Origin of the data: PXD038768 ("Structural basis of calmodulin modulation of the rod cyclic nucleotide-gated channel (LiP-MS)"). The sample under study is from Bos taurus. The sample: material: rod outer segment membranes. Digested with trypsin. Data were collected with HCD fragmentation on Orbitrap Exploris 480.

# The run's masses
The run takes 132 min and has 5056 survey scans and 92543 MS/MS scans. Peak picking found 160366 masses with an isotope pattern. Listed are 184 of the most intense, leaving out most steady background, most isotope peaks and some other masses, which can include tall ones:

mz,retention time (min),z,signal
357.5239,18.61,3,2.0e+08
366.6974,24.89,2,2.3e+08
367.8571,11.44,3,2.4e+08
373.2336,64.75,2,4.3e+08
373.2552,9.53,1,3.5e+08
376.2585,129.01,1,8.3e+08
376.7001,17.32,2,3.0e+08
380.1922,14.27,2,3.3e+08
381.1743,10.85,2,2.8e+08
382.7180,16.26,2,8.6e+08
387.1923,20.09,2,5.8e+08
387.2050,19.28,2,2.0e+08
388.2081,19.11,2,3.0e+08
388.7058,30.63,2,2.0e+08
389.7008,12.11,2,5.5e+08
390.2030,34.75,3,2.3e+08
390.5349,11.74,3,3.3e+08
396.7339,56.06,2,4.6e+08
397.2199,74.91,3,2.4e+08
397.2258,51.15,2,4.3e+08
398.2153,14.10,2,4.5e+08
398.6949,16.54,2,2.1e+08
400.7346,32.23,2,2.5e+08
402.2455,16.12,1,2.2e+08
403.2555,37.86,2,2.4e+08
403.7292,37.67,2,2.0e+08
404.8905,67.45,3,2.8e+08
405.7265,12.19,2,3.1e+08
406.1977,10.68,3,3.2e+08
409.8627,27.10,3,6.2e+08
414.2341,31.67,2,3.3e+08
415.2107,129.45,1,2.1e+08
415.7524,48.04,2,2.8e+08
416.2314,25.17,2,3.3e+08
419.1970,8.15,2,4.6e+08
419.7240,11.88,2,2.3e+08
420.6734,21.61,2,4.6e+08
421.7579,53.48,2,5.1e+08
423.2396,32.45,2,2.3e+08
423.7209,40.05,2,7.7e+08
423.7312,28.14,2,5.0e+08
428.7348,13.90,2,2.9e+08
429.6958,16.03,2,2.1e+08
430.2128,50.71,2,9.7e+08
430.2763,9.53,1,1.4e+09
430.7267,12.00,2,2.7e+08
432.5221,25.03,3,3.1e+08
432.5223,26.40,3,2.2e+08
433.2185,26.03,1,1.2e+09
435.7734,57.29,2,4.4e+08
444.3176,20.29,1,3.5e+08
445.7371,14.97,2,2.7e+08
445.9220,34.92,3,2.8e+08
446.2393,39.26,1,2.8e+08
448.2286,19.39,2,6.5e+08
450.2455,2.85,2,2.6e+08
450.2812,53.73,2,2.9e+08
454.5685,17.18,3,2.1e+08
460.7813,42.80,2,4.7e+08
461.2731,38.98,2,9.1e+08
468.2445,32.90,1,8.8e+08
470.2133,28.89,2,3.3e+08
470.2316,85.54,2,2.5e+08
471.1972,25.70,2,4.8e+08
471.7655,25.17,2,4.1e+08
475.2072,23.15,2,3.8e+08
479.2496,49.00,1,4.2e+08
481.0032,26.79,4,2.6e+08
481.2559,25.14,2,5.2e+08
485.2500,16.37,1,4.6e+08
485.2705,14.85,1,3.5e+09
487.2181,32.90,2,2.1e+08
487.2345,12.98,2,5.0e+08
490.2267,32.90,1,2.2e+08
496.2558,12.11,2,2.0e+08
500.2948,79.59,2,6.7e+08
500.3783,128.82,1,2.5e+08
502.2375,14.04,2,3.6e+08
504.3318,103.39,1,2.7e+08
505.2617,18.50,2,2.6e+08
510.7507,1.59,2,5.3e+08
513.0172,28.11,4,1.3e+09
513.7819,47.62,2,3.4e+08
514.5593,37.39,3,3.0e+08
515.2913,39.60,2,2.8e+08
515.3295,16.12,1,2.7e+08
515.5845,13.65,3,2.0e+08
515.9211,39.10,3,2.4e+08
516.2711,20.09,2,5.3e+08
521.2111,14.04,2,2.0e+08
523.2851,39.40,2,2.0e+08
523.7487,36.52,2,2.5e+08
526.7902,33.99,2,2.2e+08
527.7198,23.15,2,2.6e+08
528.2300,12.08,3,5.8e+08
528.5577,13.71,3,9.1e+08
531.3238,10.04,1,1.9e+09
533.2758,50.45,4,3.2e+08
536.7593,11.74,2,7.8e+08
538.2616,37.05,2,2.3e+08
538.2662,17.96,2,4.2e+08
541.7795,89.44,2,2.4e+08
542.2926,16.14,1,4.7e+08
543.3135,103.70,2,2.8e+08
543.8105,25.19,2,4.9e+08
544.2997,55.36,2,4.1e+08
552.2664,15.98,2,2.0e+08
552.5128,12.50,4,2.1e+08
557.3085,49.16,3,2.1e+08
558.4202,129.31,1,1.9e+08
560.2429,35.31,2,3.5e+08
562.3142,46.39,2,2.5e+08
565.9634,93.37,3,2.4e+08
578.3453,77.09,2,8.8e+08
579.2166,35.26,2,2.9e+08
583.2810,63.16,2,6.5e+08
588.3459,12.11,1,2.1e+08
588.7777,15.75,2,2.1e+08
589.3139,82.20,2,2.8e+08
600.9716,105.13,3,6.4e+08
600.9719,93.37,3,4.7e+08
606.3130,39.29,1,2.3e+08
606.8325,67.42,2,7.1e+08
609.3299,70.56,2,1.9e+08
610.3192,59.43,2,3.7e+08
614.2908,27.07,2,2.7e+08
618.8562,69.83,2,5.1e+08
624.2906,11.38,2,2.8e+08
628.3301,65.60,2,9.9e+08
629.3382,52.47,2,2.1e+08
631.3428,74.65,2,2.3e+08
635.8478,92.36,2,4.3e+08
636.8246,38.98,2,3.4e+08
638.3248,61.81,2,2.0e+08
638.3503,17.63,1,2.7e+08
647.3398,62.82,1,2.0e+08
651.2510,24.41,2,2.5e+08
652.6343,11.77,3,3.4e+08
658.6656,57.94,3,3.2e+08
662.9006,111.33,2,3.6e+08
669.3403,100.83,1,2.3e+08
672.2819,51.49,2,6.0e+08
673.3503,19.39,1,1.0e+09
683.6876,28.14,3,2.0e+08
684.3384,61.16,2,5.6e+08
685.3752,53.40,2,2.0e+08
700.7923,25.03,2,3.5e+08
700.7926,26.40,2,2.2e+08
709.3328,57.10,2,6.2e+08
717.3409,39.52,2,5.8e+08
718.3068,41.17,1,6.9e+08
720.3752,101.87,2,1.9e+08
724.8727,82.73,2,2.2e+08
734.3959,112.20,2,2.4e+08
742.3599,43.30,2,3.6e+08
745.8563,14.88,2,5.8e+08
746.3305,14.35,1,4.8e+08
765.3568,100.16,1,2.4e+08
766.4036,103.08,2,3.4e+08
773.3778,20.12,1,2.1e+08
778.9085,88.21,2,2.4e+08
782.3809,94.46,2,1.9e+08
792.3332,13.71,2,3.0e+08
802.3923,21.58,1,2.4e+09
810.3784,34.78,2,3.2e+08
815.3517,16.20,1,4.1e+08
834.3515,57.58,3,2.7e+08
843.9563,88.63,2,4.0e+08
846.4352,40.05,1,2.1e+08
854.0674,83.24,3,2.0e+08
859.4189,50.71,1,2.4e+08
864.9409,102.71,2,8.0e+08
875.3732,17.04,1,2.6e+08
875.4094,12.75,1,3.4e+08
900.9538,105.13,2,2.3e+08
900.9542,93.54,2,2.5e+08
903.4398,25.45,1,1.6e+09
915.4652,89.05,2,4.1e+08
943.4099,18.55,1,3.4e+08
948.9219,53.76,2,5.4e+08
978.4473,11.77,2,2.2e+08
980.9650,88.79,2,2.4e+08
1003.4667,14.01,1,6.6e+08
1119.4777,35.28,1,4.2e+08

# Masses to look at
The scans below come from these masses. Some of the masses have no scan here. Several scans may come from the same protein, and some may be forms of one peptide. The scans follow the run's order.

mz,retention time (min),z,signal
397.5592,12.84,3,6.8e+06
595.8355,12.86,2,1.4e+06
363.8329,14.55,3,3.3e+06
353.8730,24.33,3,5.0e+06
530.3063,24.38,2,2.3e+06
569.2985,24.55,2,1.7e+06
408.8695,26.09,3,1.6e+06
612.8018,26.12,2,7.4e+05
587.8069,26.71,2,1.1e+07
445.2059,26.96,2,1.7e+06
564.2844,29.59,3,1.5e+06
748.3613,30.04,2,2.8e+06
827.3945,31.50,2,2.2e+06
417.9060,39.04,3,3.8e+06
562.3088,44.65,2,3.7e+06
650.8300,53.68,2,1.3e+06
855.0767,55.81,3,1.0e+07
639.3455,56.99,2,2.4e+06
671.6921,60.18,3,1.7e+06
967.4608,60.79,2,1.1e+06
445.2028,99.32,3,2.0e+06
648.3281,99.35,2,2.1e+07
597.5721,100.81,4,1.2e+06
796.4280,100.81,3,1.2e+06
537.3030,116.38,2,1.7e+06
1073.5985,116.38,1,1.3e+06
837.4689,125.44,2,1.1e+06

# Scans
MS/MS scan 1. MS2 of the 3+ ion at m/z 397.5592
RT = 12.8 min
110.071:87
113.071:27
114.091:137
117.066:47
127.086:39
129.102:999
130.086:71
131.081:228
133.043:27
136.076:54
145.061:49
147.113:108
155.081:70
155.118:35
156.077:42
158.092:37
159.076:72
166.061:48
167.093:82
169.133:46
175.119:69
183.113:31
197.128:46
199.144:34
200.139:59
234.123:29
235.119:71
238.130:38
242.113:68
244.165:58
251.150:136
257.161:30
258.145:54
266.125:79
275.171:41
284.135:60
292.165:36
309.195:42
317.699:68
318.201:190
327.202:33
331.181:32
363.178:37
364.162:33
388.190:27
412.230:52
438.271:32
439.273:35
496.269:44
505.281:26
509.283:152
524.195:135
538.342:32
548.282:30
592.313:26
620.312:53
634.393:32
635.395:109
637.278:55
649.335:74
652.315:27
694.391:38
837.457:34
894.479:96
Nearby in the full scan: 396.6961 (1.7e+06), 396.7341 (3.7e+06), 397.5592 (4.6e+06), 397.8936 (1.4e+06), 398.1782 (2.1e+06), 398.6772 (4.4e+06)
What each peak is: 147.113 = y1; 275.171 = y2; 412.230 = y3; 509.283 = y4; 837.457 = y7; 894.479 = y8; 496.269 = y9++; 331.181 = y9+++; 200.139 = b2; 129.102 = y1-H2O; 130.086 = y1-NH3; 257.161 = y2-H2O; 258.145 = y2-NH3; 620.312 = y5-NH3; 183.113 = b2-NH3; 110.071 = H immonium
Ranked matches:
* AKPGSIQPHQK	secure

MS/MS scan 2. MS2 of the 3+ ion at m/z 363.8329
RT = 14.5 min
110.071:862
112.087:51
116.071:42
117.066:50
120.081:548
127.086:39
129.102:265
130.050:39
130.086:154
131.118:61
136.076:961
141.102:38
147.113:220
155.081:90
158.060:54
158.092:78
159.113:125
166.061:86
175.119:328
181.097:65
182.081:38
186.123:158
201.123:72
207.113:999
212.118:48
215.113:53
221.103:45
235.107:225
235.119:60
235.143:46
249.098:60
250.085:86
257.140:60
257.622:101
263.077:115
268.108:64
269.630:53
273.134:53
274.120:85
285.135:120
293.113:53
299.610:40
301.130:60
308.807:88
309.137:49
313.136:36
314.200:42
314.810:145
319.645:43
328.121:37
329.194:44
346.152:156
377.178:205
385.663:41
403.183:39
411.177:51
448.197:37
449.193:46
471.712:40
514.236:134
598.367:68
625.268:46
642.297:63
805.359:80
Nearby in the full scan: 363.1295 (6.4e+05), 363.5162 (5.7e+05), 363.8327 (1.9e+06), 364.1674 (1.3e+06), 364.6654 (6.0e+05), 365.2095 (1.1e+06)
What each peak is: 175.119 = y1; 377.178 = y3; 514.236 = y4; 257.622 = y4++; 642.297 = y5; 805.359 = y6; 403.183 = y6++; 471.712 = y7++; 314.810 = y7+++; 285.135 = b2; 448.197 = b3; 158.092 = y1-NH3; 625.268 = y5-NH3; 313.136 = y5-NH3++; 257.140 = a2; 273.134 = internal-HY-CO; 301.130 = internal-HY; 110.071 = H immonium; 112.087 = R-NH3 immonium; 120.081 = F immonium; 136.076 = Y immonium
Ranked matches:
* FHYQHSDR	secure

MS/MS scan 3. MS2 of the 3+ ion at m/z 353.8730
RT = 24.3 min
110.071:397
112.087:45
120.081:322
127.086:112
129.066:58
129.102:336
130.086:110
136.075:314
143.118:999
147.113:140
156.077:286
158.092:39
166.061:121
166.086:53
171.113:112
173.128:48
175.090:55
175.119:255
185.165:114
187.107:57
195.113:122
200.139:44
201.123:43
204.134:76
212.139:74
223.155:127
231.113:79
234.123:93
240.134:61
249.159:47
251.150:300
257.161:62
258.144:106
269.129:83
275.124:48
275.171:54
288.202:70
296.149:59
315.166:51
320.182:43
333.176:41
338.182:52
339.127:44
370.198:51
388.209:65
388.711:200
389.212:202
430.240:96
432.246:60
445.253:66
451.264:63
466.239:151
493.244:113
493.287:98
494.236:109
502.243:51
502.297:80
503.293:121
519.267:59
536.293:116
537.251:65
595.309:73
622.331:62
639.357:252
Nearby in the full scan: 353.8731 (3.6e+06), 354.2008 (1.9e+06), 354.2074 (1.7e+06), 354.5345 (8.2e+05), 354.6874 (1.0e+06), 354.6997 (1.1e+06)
What each peak is: 147.113 = y1; 275.171 = y2; 389.212 = y3; 195.113 = y3++; 502.297 = y4; 639.357 = y5; 320.182 = y5++; 388.711 = y6++; 445.253 = y7++; 171.113 = b2; 129.102 = y1-H2O; 130.086 = y1-NH3; 257.161 = y2-H2O; 258.144 = y2-NH3; 622.331 = y5-NH3; 143.118 = a2; 388.209 = internal-LHH; 110.071 = H immonium
Ranked matches:
* GILHHLNQK	secure

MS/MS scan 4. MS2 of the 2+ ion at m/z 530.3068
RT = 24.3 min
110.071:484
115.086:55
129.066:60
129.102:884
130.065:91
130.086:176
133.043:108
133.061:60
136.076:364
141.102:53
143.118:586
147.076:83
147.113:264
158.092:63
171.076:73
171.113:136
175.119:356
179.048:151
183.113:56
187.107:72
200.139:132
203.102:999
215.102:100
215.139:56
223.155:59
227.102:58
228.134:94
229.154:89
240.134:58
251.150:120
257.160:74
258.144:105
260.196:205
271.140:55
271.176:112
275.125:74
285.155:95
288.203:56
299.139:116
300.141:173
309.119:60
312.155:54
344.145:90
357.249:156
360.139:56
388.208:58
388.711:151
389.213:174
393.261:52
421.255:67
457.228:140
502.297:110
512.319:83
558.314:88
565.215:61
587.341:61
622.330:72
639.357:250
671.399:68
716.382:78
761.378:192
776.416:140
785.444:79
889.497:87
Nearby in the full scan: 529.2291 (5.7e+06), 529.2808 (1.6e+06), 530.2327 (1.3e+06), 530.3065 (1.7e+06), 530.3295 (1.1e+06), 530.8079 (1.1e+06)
Same neutral mass as scan 3, at another charge and at about the same time. Recurring here: scan 3's b2, y1, y3, y4, y5 and y6++.
What each peak is: 147.113 = y1; 389.213 = y3; 502.297 = y4; 639.357 = y5; 776.416 = y6; 388.711 = y6++; 889.497 = y7; 171.113 = b2; 421.255 = b4; 558.314 = b5; 671.399 = b6; 785.444 = b7; 129.102 = y1-H2O; 130.086 = y1-NH3; 257.160 = y2-H2O; 258.144 = y2-NH3; 622.330 = y5-NH3; 143.118 = a2; 393.261 = a4; 388.208 = internal-LHH; 110.071 = H immonium
Ranked matches:
* GILHHLNQK	secure

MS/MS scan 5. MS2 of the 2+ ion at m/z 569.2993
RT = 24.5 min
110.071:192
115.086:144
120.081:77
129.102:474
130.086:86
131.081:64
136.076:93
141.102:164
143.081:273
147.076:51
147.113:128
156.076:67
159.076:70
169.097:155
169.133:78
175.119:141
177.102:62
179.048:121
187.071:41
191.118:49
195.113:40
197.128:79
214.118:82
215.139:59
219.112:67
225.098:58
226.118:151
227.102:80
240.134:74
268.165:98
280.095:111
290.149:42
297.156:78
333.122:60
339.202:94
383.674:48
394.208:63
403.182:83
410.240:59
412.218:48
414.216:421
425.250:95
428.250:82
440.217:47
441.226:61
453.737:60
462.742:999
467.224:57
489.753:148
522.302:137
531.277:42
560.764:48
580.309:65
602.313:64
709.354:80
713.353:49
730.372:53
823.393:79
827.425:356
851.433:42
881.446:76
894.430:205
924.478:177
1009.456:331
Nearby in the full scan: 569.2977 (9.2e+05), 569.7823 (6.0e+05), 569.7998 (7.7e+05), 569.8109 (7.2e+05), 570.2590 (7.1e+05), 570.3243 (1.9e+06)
What each peak is: 403.182 = y4; 531.277 = y5; 602.313 = y6; 730.372 = y7; 827.425 = y8; 414.216 = y8++; 924.478 = y9; 462.742 = y9++; 143.081 = b2; 214.118 = b3; 159.076 = y2-H2O; 453.737 = y9-H2O++; 489.753 = y10-NH3++; 115.086 = a2; 240.134 = internal-AAP; 297.156 = internal-PQA; 394.208 = internal-APPQ; 412.218 = internal-KPEG; 425.250 = internal-PQAK; 522.302 = internal-PPQAK
Ranked matches:
* AAAPPQAKPEGT	secure

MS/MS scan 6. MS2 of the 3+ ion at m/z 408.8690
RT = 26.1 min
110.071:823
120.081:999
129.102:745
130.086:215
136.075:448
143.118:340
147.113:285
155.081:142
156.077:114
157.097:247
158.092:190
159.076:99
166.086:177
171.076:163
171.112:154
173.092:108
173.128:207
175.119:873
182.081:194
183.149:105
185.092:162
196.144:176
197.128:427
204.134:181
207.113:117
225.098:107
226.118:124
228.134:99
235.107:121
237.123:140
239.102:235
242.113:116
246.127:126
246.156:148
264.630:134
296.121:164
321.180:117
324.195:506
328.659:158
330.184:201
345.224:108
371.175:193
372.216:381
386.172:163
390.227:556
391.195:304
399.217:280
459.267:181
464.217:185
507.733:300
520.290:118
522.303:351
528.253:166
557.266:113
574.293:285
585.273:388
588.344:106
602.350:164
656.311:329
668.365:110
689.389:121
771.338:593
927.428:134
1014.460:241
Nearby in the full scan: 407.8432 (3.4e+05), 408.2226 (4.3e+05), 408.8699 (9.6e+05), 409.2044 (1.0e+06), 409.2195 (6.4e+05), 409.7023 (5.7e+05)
What each peak is: 175.119 = y1; 391.195 = y3; 528.253 = y4; 264.630 = y4++; 585.273 = y5; 656.311 = y6; 328.659 = y6++; 771.338 = y7; 386.172 = y7++; 927.428 = y9; 464.217 = y9++; 1014.460 = y10; 507.733 = y10++; 371.175 = y11+++; 158.092 = y1-NH3; 183.149 = a2; 242.113 = internal-PSG; 110.071 = H immonium
Ranked matches:
* IPSGVDAGHSER	secure

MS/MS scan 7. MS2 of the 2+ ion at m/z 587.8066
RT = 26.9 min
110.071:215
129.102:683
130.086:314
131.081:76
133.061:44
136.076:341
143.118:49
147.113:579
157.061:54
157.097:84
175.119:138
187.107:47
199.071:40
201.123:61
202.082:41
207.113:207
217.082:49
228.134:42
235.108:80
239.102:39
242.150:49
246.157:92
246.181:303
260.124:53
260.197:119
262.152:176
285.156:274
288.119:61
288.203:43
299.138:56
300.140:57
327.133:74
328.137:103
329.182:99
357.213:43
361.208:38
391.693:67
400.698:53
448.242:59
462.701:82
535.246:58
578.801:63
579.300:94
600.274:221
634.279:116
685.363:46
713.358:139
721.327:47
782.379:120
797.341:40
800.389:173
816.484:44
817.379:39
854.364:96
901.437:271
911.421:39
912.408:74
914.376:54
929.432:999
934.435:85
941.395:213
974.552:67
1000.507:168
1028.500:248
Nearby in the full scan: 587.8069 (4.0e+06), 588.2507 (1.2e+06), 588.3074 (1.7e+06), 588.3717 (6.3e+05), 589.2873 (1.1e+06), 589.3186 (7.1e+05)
What each peak is: 147.113 = y1; 246.181 = y2; 600.274 = b5; 713.358 = b6; 800.389 = b7; 400.698 = b7++; 929.432 = b8; 1028.500 = b9; 129.102 = y1-H2O; 130.086 = y1-NH3; 357.213 = y3-H2O; 782.379 = b7-H2O; 391.693 = b7-H2O++; 911.421 = b8-H2O; 912.408 = b8-NH3; 685.363 = a6; 901.437 = a8; 1000.507 = a9; 578.801 = precursor-H2O++; 199.071 = internal-SE-H2O; 201.123 = internal-LS; 217.082 = internal-SE
Ranked matches:
* RGEQELSEVK	secure

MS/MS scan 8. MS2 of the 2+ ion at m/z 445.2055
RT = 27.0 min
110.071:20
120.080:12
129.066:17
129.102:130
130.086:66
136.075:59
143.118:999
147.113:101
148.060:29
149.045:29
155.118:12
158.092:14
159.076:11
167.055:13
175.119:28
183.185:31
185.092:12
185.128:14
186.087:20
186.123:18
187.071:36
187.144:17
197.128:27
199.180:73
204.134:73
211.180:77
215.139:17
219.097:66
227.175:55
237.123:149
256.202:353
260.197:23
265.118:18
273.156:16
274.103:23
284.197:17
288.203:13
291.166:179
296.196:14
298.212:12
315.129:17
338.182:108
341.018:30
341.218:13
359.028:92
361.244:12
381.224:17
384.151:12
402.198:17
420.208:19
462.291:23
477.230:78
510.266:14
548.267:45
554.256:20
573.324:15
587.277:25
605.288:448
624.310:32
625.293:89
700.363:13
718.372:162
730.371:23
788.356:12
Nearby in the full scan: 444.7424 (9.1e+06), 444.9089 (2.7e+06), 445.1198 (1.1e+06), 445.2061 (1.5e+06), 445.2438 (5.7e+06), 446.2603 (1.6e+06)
What each peak is: 175.119 = y1; 338.182 = y2; 554.256 = y4; 625.293 = y5; 788.356 = y6; 265.118 = b2; 158.092 = y1-NH3; 237.123 = a2; 136.075 = Y immonium
Ranked matches:
* TYATDYR	probable

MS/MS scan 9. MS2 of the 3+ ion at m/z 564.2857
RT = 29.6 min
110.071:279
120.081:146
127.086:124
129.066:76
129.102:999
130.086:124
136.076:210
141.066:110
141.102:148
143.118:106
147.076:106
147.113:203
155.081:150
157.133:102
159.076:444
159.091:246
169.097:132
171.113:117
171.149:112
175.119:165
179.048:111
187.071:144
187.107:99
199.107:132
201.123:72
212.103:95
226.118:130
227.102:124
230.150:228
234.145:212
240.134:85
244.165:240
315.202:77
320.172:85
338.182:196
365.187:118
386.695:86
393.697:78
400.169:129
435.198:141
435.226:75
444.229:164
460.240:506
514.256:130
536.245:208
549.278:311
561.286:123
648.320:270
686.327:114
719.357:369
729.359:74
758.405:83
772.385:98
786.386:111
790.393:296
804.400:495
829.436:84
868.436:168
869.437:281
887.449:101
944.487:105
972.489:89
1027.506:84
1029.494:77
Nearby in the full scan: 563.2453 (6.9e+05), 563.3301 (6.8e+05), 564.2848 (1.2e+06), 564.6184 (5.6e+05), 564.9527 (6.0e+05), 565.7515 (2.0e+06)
What each peak is: 147.113 = y1; 234.145 = y2; 460.240 = y4; 561.286 = y5; 648.320 = y6; 719.357 = y7; 790.393 = y8; 887.449 = y9; 444.229 = y9++; 201.123 = b2; 338.182 = b3; 549.278 = b5; 804.400 = b8; 972.489 = b10; 729.359 = b15++; 129.102 = y1-H2O; 130.086 = y1-NH3; 772.385 = y8-H2O; 386.695 = y8-H2O++; 869.437 = y9-H2O; 435.226 = y9-H2O++; 1027.506 = y11-H2O; 514.256 = y11-H2O++; 320.172 = b3-H2O; 365.187 = b7-H2O++; 786.386 = b8-H2O; 393.697 = b8-H2O++; 127.086 = internal-GP-CO; 141.066 = internal-TG-H2O; 141.102 = internal-PA-CO; 155.081 = internal-GP; 159.076 = internal-TG; 169.097 = internal-PA; 171.113 = internal-PT-CO; 199.107 = internal-PT; 212.103 = internal-PN; 226.118 = internal-GPA; 227.102 = internal-PE; 240.134 = internal-PAA; 110.071 = H immonium
Ranked matches:
* VTHPNPTGPAASTPESK	secure

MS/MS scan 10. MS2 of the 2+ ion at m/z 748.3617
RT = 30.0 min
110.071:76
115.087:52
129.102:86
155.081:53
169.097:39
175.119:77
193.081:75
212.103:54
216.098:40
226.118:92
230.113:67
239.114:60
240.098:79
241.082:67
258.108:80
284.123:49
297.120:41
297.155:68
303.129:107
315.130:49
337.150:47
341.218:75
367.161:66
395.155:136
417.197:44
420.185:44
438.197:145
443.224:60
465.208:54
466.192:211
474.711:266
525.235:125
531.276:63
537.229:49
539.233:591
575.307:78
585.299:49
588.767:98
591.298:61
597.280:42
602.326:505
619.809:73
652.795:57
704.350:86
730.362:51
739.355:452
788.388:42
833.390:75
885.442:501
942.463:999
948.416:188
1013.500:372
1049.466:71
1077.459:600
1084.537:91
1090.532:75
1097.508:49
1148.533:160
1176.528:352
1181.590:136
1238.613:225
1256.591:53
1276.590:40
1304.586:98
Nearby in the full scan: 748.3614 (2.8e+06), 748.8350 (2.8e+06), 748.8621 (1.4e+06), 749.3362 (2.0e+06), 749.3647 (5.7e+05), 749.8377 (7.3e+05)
What each peak is: 175.119 = y1; 602.326 = y6; 788.388 = y8; 885.442 = y9; 443.224 = y9++; 942.463 = y10; 1013.500 = y11; 1084.537 = y12; 1181.590 = y13; 591.298 = y13++; 1238.613 = y14; 619.809 = y14++; 258.108 = b2; 315.130 = b3; 585.299 = y6-NH3; 240.098 = b2-H2O; 241.082 = b2-NH3; 297.120 = b3-H2O; 395.155 = b4-NH3; 465.208 = b5-H2O; 466.192 = b5-NH3; 537.229 = b6-NH3; 1304.586 = b15-NH3; 230.113 = a2; 739.355 = precursor-H2O++; 155.081 = internal-GP; 169.097 = internal-PA; 212.103 = internal-GPG; 226.118 = internal-GPA; 284.123 = internal-EGP; 297.155 = internal-GPAA; 438.197 = internal-PGEPG
Ranked matches:
* QEGPAAGPGEPGTTAR	secure

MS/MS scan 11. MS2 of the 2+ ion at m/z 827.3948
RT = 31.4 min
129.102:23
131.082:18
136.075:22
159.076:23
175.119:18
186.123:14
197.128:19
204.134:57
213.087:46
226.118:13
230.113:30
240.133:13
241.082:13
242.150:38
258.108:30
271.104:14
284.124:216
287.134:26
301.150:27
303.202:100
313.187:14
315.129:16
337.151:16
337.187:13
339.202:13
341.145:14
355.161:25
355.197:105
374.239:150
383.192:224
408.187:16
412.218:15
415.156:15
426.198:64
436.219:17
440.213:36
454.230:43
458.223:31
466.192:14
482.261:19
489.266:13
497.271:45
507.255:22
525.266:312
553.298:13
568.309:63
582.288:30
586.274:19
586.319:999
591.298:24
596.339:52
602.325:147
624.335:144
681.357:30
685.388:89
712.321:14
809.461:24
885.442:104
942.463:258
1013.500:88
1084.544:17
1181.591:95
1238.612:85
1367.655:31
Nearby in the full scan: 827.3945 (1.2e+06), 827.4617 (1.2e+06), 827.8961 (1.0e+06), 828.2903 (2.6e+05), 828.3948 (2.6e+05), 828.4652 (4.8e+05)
Against scan 10, this peptide measures about 158.07 Da heavier. Shared peaks include scan 10's y6, y9, y10, y11, y12, y13, y13++ and y14.
What each peak is: 175.119 = y1; 602.325 = y6; 885.442 = y9; 942.463 = y10; 1013.500 = y11; 507.255 = y11++; 1084.544 = y12; 1181.591 = y13; 591.298 = y13++; 1238.612 = y14; 1367.655 = y15; 159.076 = b2; 287.134 = b3; 712.321 = b8; 582.288 = y13-H2O++; 131.082 = a2; 226.118 = internal-GPA; 240.133 = internal-PAA; 284.124 = internal-EGP; 315.129 = internal-QEG; 341.145 = internal-GPGE; 355.161 = internal-EGPA
Ranked matches:
* SAQEGPAAGPGEPGTTAR	secure

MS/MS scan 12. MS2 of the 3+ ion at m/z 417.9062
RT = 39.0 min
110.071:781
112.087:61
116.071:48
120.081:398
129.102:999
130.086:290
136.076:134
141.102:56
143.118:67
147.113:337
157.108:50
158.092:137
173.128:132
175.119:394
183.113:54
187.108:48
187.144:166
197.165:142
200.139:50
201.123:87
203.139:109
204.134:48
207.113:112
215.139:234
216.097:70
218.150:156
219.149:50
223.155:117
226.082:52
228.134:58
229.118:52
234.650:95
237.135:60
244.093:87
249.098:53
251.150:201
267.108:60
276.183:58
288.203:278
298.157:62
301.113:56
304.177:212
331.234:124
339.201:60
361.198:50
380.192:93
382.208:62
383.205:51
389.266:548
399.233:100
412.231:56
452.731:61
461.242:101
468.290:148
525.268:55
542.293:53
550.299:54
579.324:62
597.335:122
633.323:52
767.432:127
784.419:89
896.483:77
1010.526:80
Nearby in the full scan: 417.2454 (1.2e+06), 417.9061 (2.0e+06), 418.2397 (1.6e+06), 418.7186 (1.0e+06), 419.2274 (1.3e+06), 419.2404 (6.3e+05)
What each peak is: 147.113 = y1; 218.150 = y2; 331.234 = y3; 468.290 = y4; 234.650 = y4++; 597.335 = y5; 896.483 = y8; 1010.526 = y9; 542.293 = b5; 784.419 = b7; 461.242 = b8++; 129.102 = y1-H2O; 130.086 = y1-NH3; 200.139 = y2-H2O; 201.123 = y2-NH3; 579.324 = y5-H2O; 339.201 = b3-NH3; 525.268 = b5-NH3; 452.731 = b8-NH3++; 412.231 = precursor-NH3+++; 301.113 = internal-NEG; 380.192 = internal-LEH; 110.071 = H immonium
Ranked matches:
* KINEGLEHLAK	secure

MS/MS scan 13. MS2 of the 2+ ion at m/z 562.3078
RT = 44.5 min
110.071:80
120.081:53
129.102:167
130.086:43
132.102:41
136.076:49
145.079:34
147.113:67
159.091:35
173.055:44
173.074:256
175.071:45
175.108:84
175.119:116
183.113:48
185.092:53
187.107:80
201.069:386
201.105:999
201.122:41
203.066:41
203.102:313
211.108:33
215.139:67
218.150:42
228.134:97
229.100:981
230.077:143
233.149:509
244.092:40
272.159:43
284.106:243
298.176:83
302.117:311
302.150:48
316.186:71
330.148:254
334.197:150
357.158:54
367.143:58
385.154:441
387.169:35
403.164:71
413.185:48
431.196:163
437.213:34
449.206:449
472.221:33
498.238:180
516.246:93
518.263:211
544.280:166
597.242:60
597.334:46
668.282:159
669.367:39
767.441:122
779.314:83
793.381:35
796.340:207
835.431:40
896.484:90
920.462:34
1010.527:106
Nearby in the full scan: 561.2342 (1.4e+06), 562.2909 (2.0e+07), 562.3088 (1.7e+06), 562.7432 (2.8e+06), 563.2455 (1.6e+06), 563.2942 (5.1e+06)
Relative to scan 12, the neutral mass is about 128.10 Da lighter. The peaks in common include scan 12's y1, y2, y5, y8 and y9.
What each peak is: 147.113 = y1; 218.150 = y2; 597.334 = y5; 767.441 = y7; 896.484 = y8; 1010.527 = y9; 228.134 = b2; 793.381 = b7; 129.102 = y1-H2O; 130.086 = y1-NH3; 201.122 = y2-NH3; 211.108 = b2-NH3; 110.071 = H immonium
Ranked matches:
* INEGLEHLAK	probable
Probably co-isolated: DGGVQAC(+57.02)FDR (2+), giving 173.055 = b2; 175.119 = y1; 230.077 = b3; 437.213 = y3; 597.242 = y4; 668.282 = y5; 796.340 = y6

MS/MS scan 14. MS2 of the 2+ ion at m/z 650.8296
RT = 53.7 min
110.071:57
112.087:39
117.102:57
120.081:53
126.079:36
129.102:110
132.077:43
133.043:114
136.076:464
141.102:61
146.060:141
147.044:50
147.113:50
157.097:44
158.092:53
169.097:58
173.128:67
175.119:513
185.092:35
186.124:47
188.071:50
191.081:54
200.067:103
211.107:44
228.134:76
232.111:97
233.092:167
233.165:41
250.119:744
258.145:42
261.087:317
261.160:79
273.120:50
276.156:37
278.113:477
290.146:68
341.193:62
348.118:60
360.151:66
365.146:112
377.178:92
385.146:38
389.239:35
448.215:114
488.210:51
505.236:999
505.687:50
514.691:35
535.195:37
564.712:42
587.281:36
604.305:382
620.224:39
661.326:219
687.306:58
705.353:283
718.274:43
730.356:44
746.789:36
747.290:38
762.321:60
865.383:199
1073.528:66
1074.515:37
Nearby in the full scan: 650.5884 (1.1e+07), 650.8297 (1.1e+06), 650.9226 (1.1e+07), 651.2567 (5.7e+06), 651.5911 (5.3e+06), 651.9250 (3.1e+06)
What each peak is: 147.113 = y1; 341.193 = y3; 1073.528 = y9; 228.134 = b2; 129.102 = y1-H2O; 186.124 = y2-H2O; 211.107 = b2-NH3; 110.071 = H immonium; 120.081 = F immonium
Ranked matches:
* VQEDFVEIHGK	probable

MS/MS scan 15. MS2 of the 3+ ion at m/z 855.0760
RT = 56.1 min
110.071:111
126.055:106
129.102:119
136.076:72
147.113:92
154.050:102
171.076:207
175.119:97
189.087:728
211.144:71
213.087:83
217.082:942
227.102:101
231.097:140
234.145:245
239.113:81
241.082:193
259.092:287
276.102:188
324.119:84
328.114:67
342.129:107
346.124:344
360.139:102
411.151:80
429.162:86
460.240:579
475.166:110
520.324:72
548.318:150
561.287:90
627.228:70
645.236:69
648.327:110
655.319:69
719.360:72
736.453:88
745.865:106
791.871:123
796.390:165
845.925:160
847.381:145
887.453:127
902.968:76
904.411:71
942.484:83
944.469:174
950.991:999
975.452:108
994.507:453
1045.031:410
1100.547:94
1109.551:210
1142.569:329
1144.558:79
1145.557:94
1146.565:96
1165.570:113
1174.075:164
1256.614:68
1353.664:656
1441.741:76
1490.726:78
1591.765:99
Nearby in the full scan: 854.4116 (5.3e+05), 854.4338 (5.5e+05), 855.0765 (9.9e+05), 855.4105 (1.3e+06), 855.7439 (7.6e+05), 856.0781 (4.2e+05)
Against scan 9, this peptide measures about 872.37 Da heavier. Shared peaks include that scan's y1, y2, y4, y5, y7 and y9.
What each peak is: 147.113 = y1; 234.145 = y2; 460.240 = y4; 561.287 = y5; 719.360 = y7; 887.453 = y9; 944.469 = y10; 1142.569 = y12; 1256.614 = y13; 1353.664 = y14; 1490.726 = y15; 745.865 = y15++; 1591.765 = y16; 796.390 = y16++; 845.925 = y17++; 950.991 = y19++; 994.507 = y20++; 1045.031 = y21++; 1109.551 = y22++; 1174.075 = y23++; 217.082 = b2; 346.124 = b3; 475.166 = b4; 129.102 = y1-H2O; 942.484 = y19-NH3++; 1100.547 = y22-H2O++; 1165.570 = y23-NH3++; 328.114 = b3-H2O; 645.236 = b6-H2O; 189.087 = a2; 211.144 = internal-PL; 213.087 = internal-ET-H2O; 227.102 = internal-PE; 231.097 = internal-ET; 239.113 = internal-TH; 241.082 = internal-EE-H2O; 259.092 = internal-EE; 342.129 = internal-EET-H2O; 360.139 = internal-EET; 548.318 = internal-PLVTH; 110.071 = H immonium
Ranked matches:
* SEEETSPLVTHPNPTGPAASTPESK	secure

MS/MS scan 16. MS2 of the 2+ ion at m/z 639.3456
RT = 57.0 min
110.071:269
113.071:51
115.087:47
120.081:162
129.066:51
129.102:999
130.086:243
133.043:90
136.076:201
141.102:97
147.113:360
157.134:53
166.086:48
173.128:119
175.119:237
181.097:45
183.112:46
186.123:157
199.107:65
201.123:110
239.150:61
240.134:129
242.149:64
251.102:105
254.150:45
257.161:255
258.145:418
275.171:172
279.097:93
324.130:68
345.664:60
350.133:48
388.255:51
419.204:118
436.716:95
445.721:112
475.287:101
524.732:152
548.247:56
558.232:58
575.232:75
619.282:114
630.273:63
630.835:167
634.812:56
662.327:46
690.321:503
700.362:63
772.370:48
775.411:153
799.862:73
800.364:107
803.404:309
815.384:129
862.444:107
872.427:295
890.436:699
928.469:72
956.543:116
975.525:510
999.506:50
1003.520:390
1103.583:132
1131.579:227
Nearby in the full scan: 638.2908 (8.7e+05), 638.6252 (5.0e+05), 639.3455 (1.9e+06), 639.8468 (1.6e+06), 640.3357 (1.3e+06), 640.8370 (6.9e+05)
What each peak is: 147.113 = y1; 275.171 = y2; 388.255 = y3; 475.287 = y4; 419.204 = b3; 548.247 = b4; 619.282 = b5; 690.321 = b6; 345.664 = b6++; 803.404 = b7; 890.436 = b8; 445.721 = b8++; 1003.520 = b9; 1131.579 = b10; 129.102 = y1-H2O; 130.086 = y1-NH3; 257.161 = y2-H2O; 258.145 = y2-NH3; 872.427 = b8-H2O; 436.716 = b8-H2O++; 662.327 = a6; 775.411 = a7; 862.444 = a8; 975.525 = a9; 1103.583 = a10; 630.835 = precursor-NH3++; 173.128 = internal-IS-CO; 183.112 = internal-IS-H2O; 201.123 = internal-IS; 242.149 = internal-IQ; 120.081 = F immonium
Ranked matches:
* RFDEAAISIQK	secure

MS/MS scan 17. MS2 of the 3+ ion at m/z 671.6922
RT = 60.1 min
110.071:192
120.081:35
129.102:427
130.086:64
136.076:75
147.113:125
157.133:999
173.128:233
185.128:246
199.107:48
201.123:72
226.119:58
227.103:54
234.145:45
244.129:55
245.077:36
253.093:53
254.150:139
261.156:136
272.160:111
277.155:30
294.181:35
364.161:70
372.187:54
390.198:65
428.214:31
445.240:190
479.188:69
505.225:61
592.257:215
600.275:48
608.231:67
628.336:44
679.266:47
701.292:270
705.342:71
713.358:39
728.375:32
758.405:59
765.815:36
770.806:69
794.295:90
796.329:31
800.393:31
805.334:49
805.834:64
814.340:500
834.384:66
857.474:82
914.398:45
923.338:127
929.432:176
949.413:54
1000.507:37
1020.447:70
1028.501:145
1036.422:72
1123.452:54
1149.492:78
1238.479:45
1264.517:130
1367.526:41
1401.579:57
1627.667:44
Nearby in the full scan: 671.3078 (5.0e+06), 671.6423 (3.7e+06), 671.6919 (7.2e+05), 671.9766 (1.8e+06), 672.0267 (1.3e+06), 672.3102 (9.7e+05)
Relative to scan 7, this peptide measures about 838.46 Da heavier. The peaks in common include that scan's b5, b6, b7, b8, b9 and y1.
What each peak is: 147.113 = y1; 234.145 = y2; 445.240 = y4; 758.405 = y7; 857.474 = y8; 600.275 = b5; 713.358 = b6; 800.393 = b7; 929.432 = b8; 1028.501 = b9; 628.336 = b11++; 728.375 = b13++; 129.102 = y1-H2O; 130.086 = y1-NH3; 428.214 = y4-NH3; 1000.507 = a9
Ranked matches:
* RGEQELSEVKVEAIPNSK	secure

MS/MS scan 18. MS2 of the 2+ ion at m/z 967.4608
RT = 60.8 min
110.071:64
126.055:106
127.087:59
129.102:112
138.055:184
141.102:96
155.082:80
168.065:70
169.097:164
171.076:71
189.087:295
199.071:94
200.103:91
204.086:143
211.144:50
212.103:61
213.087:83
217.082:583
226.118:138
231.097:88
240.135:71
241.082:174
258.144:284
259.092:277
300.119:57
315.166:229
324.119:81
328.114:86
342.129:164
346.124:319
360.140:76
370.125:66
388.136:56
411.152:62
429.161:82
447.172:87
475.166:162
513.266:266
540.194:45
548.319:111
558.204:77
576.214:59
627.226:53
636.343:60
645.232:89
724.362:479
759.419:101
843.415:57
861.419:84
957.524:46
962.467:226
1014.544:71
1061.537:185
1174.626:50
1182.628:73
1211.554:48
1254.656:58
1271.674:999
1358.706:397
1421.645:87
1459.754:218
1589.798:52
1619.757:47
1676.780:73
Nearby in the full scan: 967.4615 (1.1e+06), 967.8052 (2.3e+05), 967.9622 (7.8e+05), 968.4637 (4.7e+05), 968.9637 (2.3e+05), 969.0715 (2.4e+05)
Against scan 15, the neutral mass is about 629.30 Da lighter. The peaks in common include scan 15's b2, b3 and b4. Shifted by that mass: scan 15's y10 to 315.166 (y4 here), y12 to 513.266 (y6 here), y14 to 724.362 (y8 here), y15 to 861.419 (y9 here), y16 to 962.467 (y10 here).
What each peak is: 258.144 = y3; 315.166 = y4; 513.266 = y6; 724.362 = y8; 861.419 = y9; 962.467 = y10; 1061.537 = y11; 1174.626 = y12; 1271.674 = y13; 636.343 = y13++; 1358.706 = y14; 1459.754 = y15; 217.082 = b2; 346.124 = b3; 475.166 = b4; 576.214 = b5; 1421.645 = b13; 1619.757 = b15; 1676.780 = b16; 240.135 = y3-H2O; 843.415 = y9-H2O; 1254.656 = y13-NH3; 199.071 = b2-H2O; 328.114 = b3-H2O; 558.204 = b5-H2O; 645.232 = b6-H2O; 189.087 = a2; 447.172 = a4; 127.087 = internal-GP-CO; 141.102 = internal-PA-CO; 155.082 = internal-GP; 169.097 = internal-PA; 211.144 = internal-PL; 212.103 = internal-PN; 213.087 = internal-ET-H2O; 226.118 = internal-GPA; 231.097 = internal-ET; 241.082 = internal-EE-H2O; 259.092 = internal-EE; 342.129 = internal-EET-H2O; 360.140 = internal-EET; 370.125 = internal-EEE-H2O; 388.136 = internal-EEE; 548.319 = internal-PLVTH; 110.071 = H immonium
Ranked matches:
* SEEETSPLVTHPNPTGPAA	secure

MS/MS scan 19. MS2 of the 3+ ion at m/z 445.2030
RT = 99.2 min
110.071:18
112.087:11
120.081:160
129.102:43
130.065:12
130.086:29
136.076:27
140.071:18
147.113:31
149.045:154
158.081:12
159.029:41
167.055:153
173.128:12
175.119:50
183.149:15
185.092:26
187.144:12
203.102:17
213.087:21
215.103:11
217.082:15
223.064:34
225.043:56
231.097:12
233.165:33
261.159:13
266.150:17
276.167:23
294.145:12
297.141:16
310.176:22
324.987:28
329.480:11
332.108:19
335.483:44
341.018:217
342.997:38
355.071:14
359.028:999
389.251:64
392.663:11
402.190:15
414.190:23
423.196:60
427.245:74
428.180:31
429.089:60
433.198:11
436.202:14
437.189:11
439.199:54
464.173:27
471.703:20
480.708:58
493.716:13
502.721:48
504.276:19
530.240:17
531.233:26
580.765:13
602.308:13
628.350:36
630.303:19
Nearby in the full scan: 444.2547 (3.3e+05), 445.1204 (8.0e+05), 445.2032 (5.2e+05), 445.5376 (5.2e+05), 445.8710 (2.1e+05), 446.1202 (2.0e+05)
What each peak is: 175.119 = y1; 276.167 = y2; 389.251 = y3; 504.276 = y4; 502.721 = y8++; 335.483 = y8+++; 402.190 = y10+++; 231.097 = b2; 493.716 = y8-H2O++; 213.087 = b2-H2O; 203.102 = a2; 439.199 = precursor-H2O+++; 112.087 = R-NH3 immonium; 120.081 = F immonium
Ranked matches:
* ETVDSFLDLTR plus a calcium ion in place of two protons (+37.947 Da), site not determined	uncertain

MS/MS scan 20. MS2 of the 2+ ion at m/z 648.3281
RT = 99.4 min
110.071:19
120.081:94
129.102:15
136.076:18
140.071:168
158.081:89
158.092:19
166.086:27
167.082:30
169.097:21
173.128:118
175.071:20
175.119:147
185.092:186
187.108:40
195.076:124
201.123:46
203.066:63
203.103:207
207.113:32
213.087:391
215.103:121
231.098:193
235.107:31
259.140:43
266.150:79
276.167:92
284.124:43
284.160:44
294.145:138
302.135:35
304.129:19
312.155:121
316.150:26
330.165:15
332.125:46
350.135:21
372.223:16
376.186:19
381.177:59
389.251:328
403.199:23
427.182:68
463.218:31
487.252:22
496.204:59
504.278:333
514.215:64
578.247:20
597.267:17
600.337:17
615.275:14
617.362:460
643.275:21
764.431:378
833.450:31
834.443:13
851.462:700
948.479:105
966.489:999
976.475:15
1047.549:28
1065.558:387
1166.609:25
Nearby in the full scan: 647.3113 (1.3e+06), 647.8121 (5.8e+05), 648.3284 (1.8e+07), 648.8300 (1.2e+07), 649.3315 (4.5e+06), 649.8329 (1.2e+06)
What each peak is: 175.119 = y1; 276.167 = y2; 389.251 = y3; 504.278 = y4; 617.362 = y5; 764.431 = y6; 851.462 = y7; 966.489 = y8; 1065.558 = y9; 1166.609 = y10; 231.098 = b2; 330.165 = b3; 158.092 = y1-NH3; 259.140 = y2-NH3; 372.223 = y3-NH3; 487.252 = y4-NH3; 600.337 = y5-NH3; 833.450 = y7-H2O; 834.443 = y7-NH3; 948.479 = y8-H2O; 1047.549 = y9-H2O; 213.087 = b2-H2O; 312.155 = b3-H2O; 427.182 = b4-H2O; 514.215 = b5-H2O; 203.103 = a2; 173.128 = internal-TV-CO; 175.071 = internal-DS-CO; 187.108 = internal-VD-CO; 201.123 = internal-TV; 203.066 = internal-DS; 207.113 = internal-SF-CO; 215.103 = internal-VD; 235.107 = internal-SF; 284.124 = internal-VDS-H2O; 302.135 = internal-VDS; 316.150 = internal-TVD; 332.125 = internal-DSF-H2O; 350.135 = internal-DSF; 376.186 = internal-FLD; 463.218 = internal-DSFL; 120.081 = F immonium
Ranked matches:
* ETVDSFLDLTR	secure

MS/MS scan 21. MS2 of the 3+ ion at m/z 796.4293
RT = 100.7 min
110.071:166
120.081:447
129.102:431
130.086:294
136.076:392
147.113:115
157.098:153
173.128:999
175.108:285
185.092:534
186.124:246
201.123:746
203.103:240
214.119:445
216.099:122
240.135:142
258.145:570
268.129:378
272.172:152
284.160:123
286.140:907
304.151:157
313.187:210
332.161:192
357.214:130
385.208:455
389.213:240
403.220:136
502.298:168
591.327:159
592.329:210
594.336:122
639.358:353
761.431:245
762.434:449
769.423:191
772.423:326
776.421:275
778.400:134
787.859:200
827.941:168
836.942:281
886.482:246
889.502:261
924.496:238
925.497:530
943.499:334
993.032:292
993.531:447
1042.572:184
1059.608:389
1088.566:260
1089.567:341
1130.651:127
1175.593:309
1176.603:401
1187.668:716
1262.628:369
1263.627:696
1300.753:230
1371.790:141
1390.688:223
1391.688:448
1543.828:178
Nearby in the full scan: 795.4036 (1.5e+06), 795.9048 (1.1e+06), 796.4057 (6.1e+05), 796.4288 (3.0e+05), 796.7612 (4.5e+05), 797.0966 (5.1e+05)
Against scan 4, this peptide measures about 1327.67 Da heavier. The peaks in common include that scan's y1, y3, y4, y5, y6 and y7.
What each peak is: 147.113 = y1; 389.213 = y3; 502.298 = y4; 639.358 = y5; 776.421 = y6; 889.502 = y7; 1059.608 = y9; 1130.651 = y10; 1187.668 = y11; 594.336 = y11++; 1300.753 = y12; 1371.790 = y13; 1543.828 = y15; 772.423 = y15++; 836.942 = y16++; 886.482 = y17++; 993.032 = y19++; 1042.572 = y20++; 203.103 = b2; 304.151 = b3; 403.220 = b4; 943.499 = b19++; 129.102 = y1-H2O; 130.086 = y1-NH3; 258.145 = y2-NH3; 827.941 = y16-H2O++; 185.092 = b2-H2O; 286.140 = b3-H2O; 385.208 = b4-H2O; 175.108 = a2; 173.128 = internal-TV-CO; 186.124 = internal-VN-CO; 201.123 = internal-TV; 214.119 = internal-VN; 313.187 = internal-VVN; 110.071 = H immonium; 993.531 = y19++ 13C
Ranked matches:
* TTTVVNVEGDALGAGILHHLNQK	secure

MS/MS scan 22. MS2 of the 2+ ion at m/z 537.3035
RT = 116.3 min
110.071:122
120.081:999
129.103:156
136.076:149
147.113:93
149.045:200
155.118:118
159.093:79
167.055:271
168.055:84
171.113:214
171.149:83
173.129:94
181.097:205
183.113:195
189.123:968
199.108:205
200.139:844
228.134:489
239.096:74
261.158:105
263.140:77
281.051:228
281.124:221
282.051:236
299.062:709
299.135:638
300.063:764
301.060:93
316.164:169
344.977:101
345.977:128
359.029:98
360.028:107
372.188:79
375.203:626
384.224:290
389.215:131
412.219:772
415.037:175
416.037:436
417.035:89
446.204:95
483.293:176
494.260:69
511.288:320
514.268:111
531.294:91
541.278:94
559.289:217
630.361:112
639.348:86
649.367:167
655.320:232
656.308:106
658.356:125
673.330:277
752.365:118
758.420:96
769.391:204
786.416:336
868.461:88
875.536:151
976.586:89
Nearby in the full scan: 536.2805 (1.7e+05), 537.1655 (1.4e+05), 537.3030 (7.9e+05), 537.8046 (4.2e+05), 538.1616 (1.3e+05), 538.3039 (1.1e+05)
What each peak is: 189.123 = y2; 228.134 = b2; 375.203 = b3; 559.289 = b5; 673.330 = b6; 786.416 = b7; 171.113 = y2-H2O; 541.278 = b5-H2O; 655.320 = b6-H2O; 656.308 = b6-NH3; 769.391 = b7-NH3; 868.461 = b8-NH3; 200.139 = a2; 531.294 = a5; 758.420 = a7; 281.124 = internal-PSN-H2O; 299.135 = internal-PSN; 412.219 = internal-PSNL; 446.204 = internal-FPSN; 511.288 = internal-PSNLV; 120.081 = F immonium
Ranked matches:
* NLFPSNLVVA	secure

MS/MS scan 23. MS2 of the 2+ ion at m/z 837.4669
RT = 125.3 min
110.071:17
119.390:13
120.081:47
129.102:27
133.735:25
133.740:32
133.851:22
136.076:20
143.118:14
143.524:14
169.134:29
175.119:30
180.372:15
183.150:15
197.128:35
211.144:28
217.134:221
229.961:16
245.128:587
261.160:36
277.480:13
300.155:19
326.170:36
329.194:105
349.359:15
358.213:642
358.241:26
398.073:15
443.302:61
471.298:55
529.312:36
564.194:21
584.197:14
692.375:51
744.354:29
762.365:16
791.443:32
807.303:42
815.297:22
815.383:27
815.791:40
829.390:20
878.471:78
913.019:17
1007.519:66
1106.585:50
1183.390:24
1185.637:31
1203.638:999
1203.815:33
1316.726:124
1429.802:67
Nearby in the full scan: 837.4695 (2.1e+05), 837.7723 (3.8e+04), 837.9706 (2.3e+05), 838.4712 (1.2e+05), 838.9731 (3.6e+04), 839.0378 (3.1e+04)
What each peak is: 175.119 = y1; 329.194 = y3; 529.312 = y5; 692.375 = y6; 791.443 = y7; 878.471 = y8; 1007.519 = y9; 1106.585 = y10; 1203.638 = y11; 1316.726 = y12; 1429.802 = y13; 245.128 = b2; 358.213 = b3; 471.298 = b4; 1185.637 = y11-H2O; 217.134 = a2; 443.302 = a4; 169.134 = internal-PV-CO; 183.150 = internal-LP-CO; 197.128 = internal-PV; 211.144 = internal-LP; 261.160 = internal-FL; 326.170 = internal-PVE; 120.081 = F immonium; 136.076 = Y immonium
Ranked matches:
* PFLLPVESVYSIPGR	secure

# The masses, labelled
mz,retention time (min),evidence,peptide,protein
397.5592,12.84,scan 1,AKPGSIQPHQK,TUFM
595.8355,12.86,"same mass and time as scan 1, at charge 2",AKPGSIQPHQK,TUFM
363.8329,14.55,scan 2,FHYQHSDR,ENPP4
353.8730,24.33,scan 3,GILHHLNQK,SLC1A4
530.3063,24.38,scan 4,GILHHLNQK,SLC1A4
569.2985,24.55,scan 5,AAAPPQAKPEGT,NAPG
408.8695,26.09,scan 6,IPSGVDAGHSER,CRYAA
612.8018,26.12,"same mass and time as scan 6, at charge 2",IPSGVDAGHSER,CRYAA
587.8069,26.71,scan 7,RGEQELSEVK,SLC1A4
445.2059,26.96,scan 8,TYATDYR,SLC1A4
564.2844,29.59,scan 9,VTHPNPTGPAASTPESK,SLC1A4
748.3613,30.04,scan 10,QEGPAAGPGEPGTTAR,SLC1A4
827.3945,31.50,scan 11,SAQEGPAAGPGEPGTTAR,SLC1A4
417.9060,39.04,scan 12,KINEGLEHLAK,NAPG
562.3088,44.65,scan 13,INEGLEHLAK,NAPG
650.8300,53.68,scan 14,VQEDFVEIHGK,CRYAA
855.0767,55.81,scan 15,SEEETSPLVTHPNPTGPAASTPESK,SLC1A4
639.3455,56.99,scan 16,RFDEAAISIQK,NAPG
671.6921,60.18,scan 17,RGEQELSEVKVEAIPNSK,SLC1A4
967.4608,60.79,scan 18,SEEETSPLVTHPNPTGPAA,SLC1A4
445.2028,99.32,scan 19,ETVDSFLDLTR with a calcium ion in place of two protons (+37.947 Da); the site is not settled (only a guess),"SLC1A4, if the peptide is right"
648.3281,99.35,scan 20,ETVDSFLDLTR,SLC1A4
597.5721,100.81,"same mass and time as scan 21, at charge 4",TTTVVNVEGDALGAGILHHLNQK,SLC1A4
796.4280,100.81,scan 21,TTTVVNVEGDALGAGILHHLNQK,SLC1A4
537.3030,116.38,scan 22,NLFPSNLVVA,SLC1A4
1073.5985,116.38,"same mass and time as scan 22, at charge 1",NLFPSNLVVA,SLC1A4
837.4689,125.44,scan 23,PFLLPVESVYSIPGR,TUFM

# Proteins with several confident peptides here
- Scans 1 and 23: 2 peptides of Elongation factor Tu, mitochondrial (TUFM, P49410). These scans cover residues 257-271 and 341-351 of its 452 residues.
- Scans 3, 4, 7, 8, 9, 10, 11, 15, 17, 18, 20, 21 and 22: 12 peptides of Neutral amino acid transporter A (SLC1A4, A2VDL4). These scans cover residues 13-30, 166-186, 190-196, 458-480 and 484-526 of its 530 residues. Scan 19 may belong here too.
- Scans 5, 12, 13 and 16: 4 peptides of Gamma-soluble NSF attachment protein (NAPG, P81127). These scans cover residues 5-15, 169-179 and 284-295 of its 312 residues.
- Scans 6 and 14: 2 peptides of Alpha-crystallin A chain (CRYAA, P02470). These scans cover residues 89-99 and 146-157 of its 173 residues.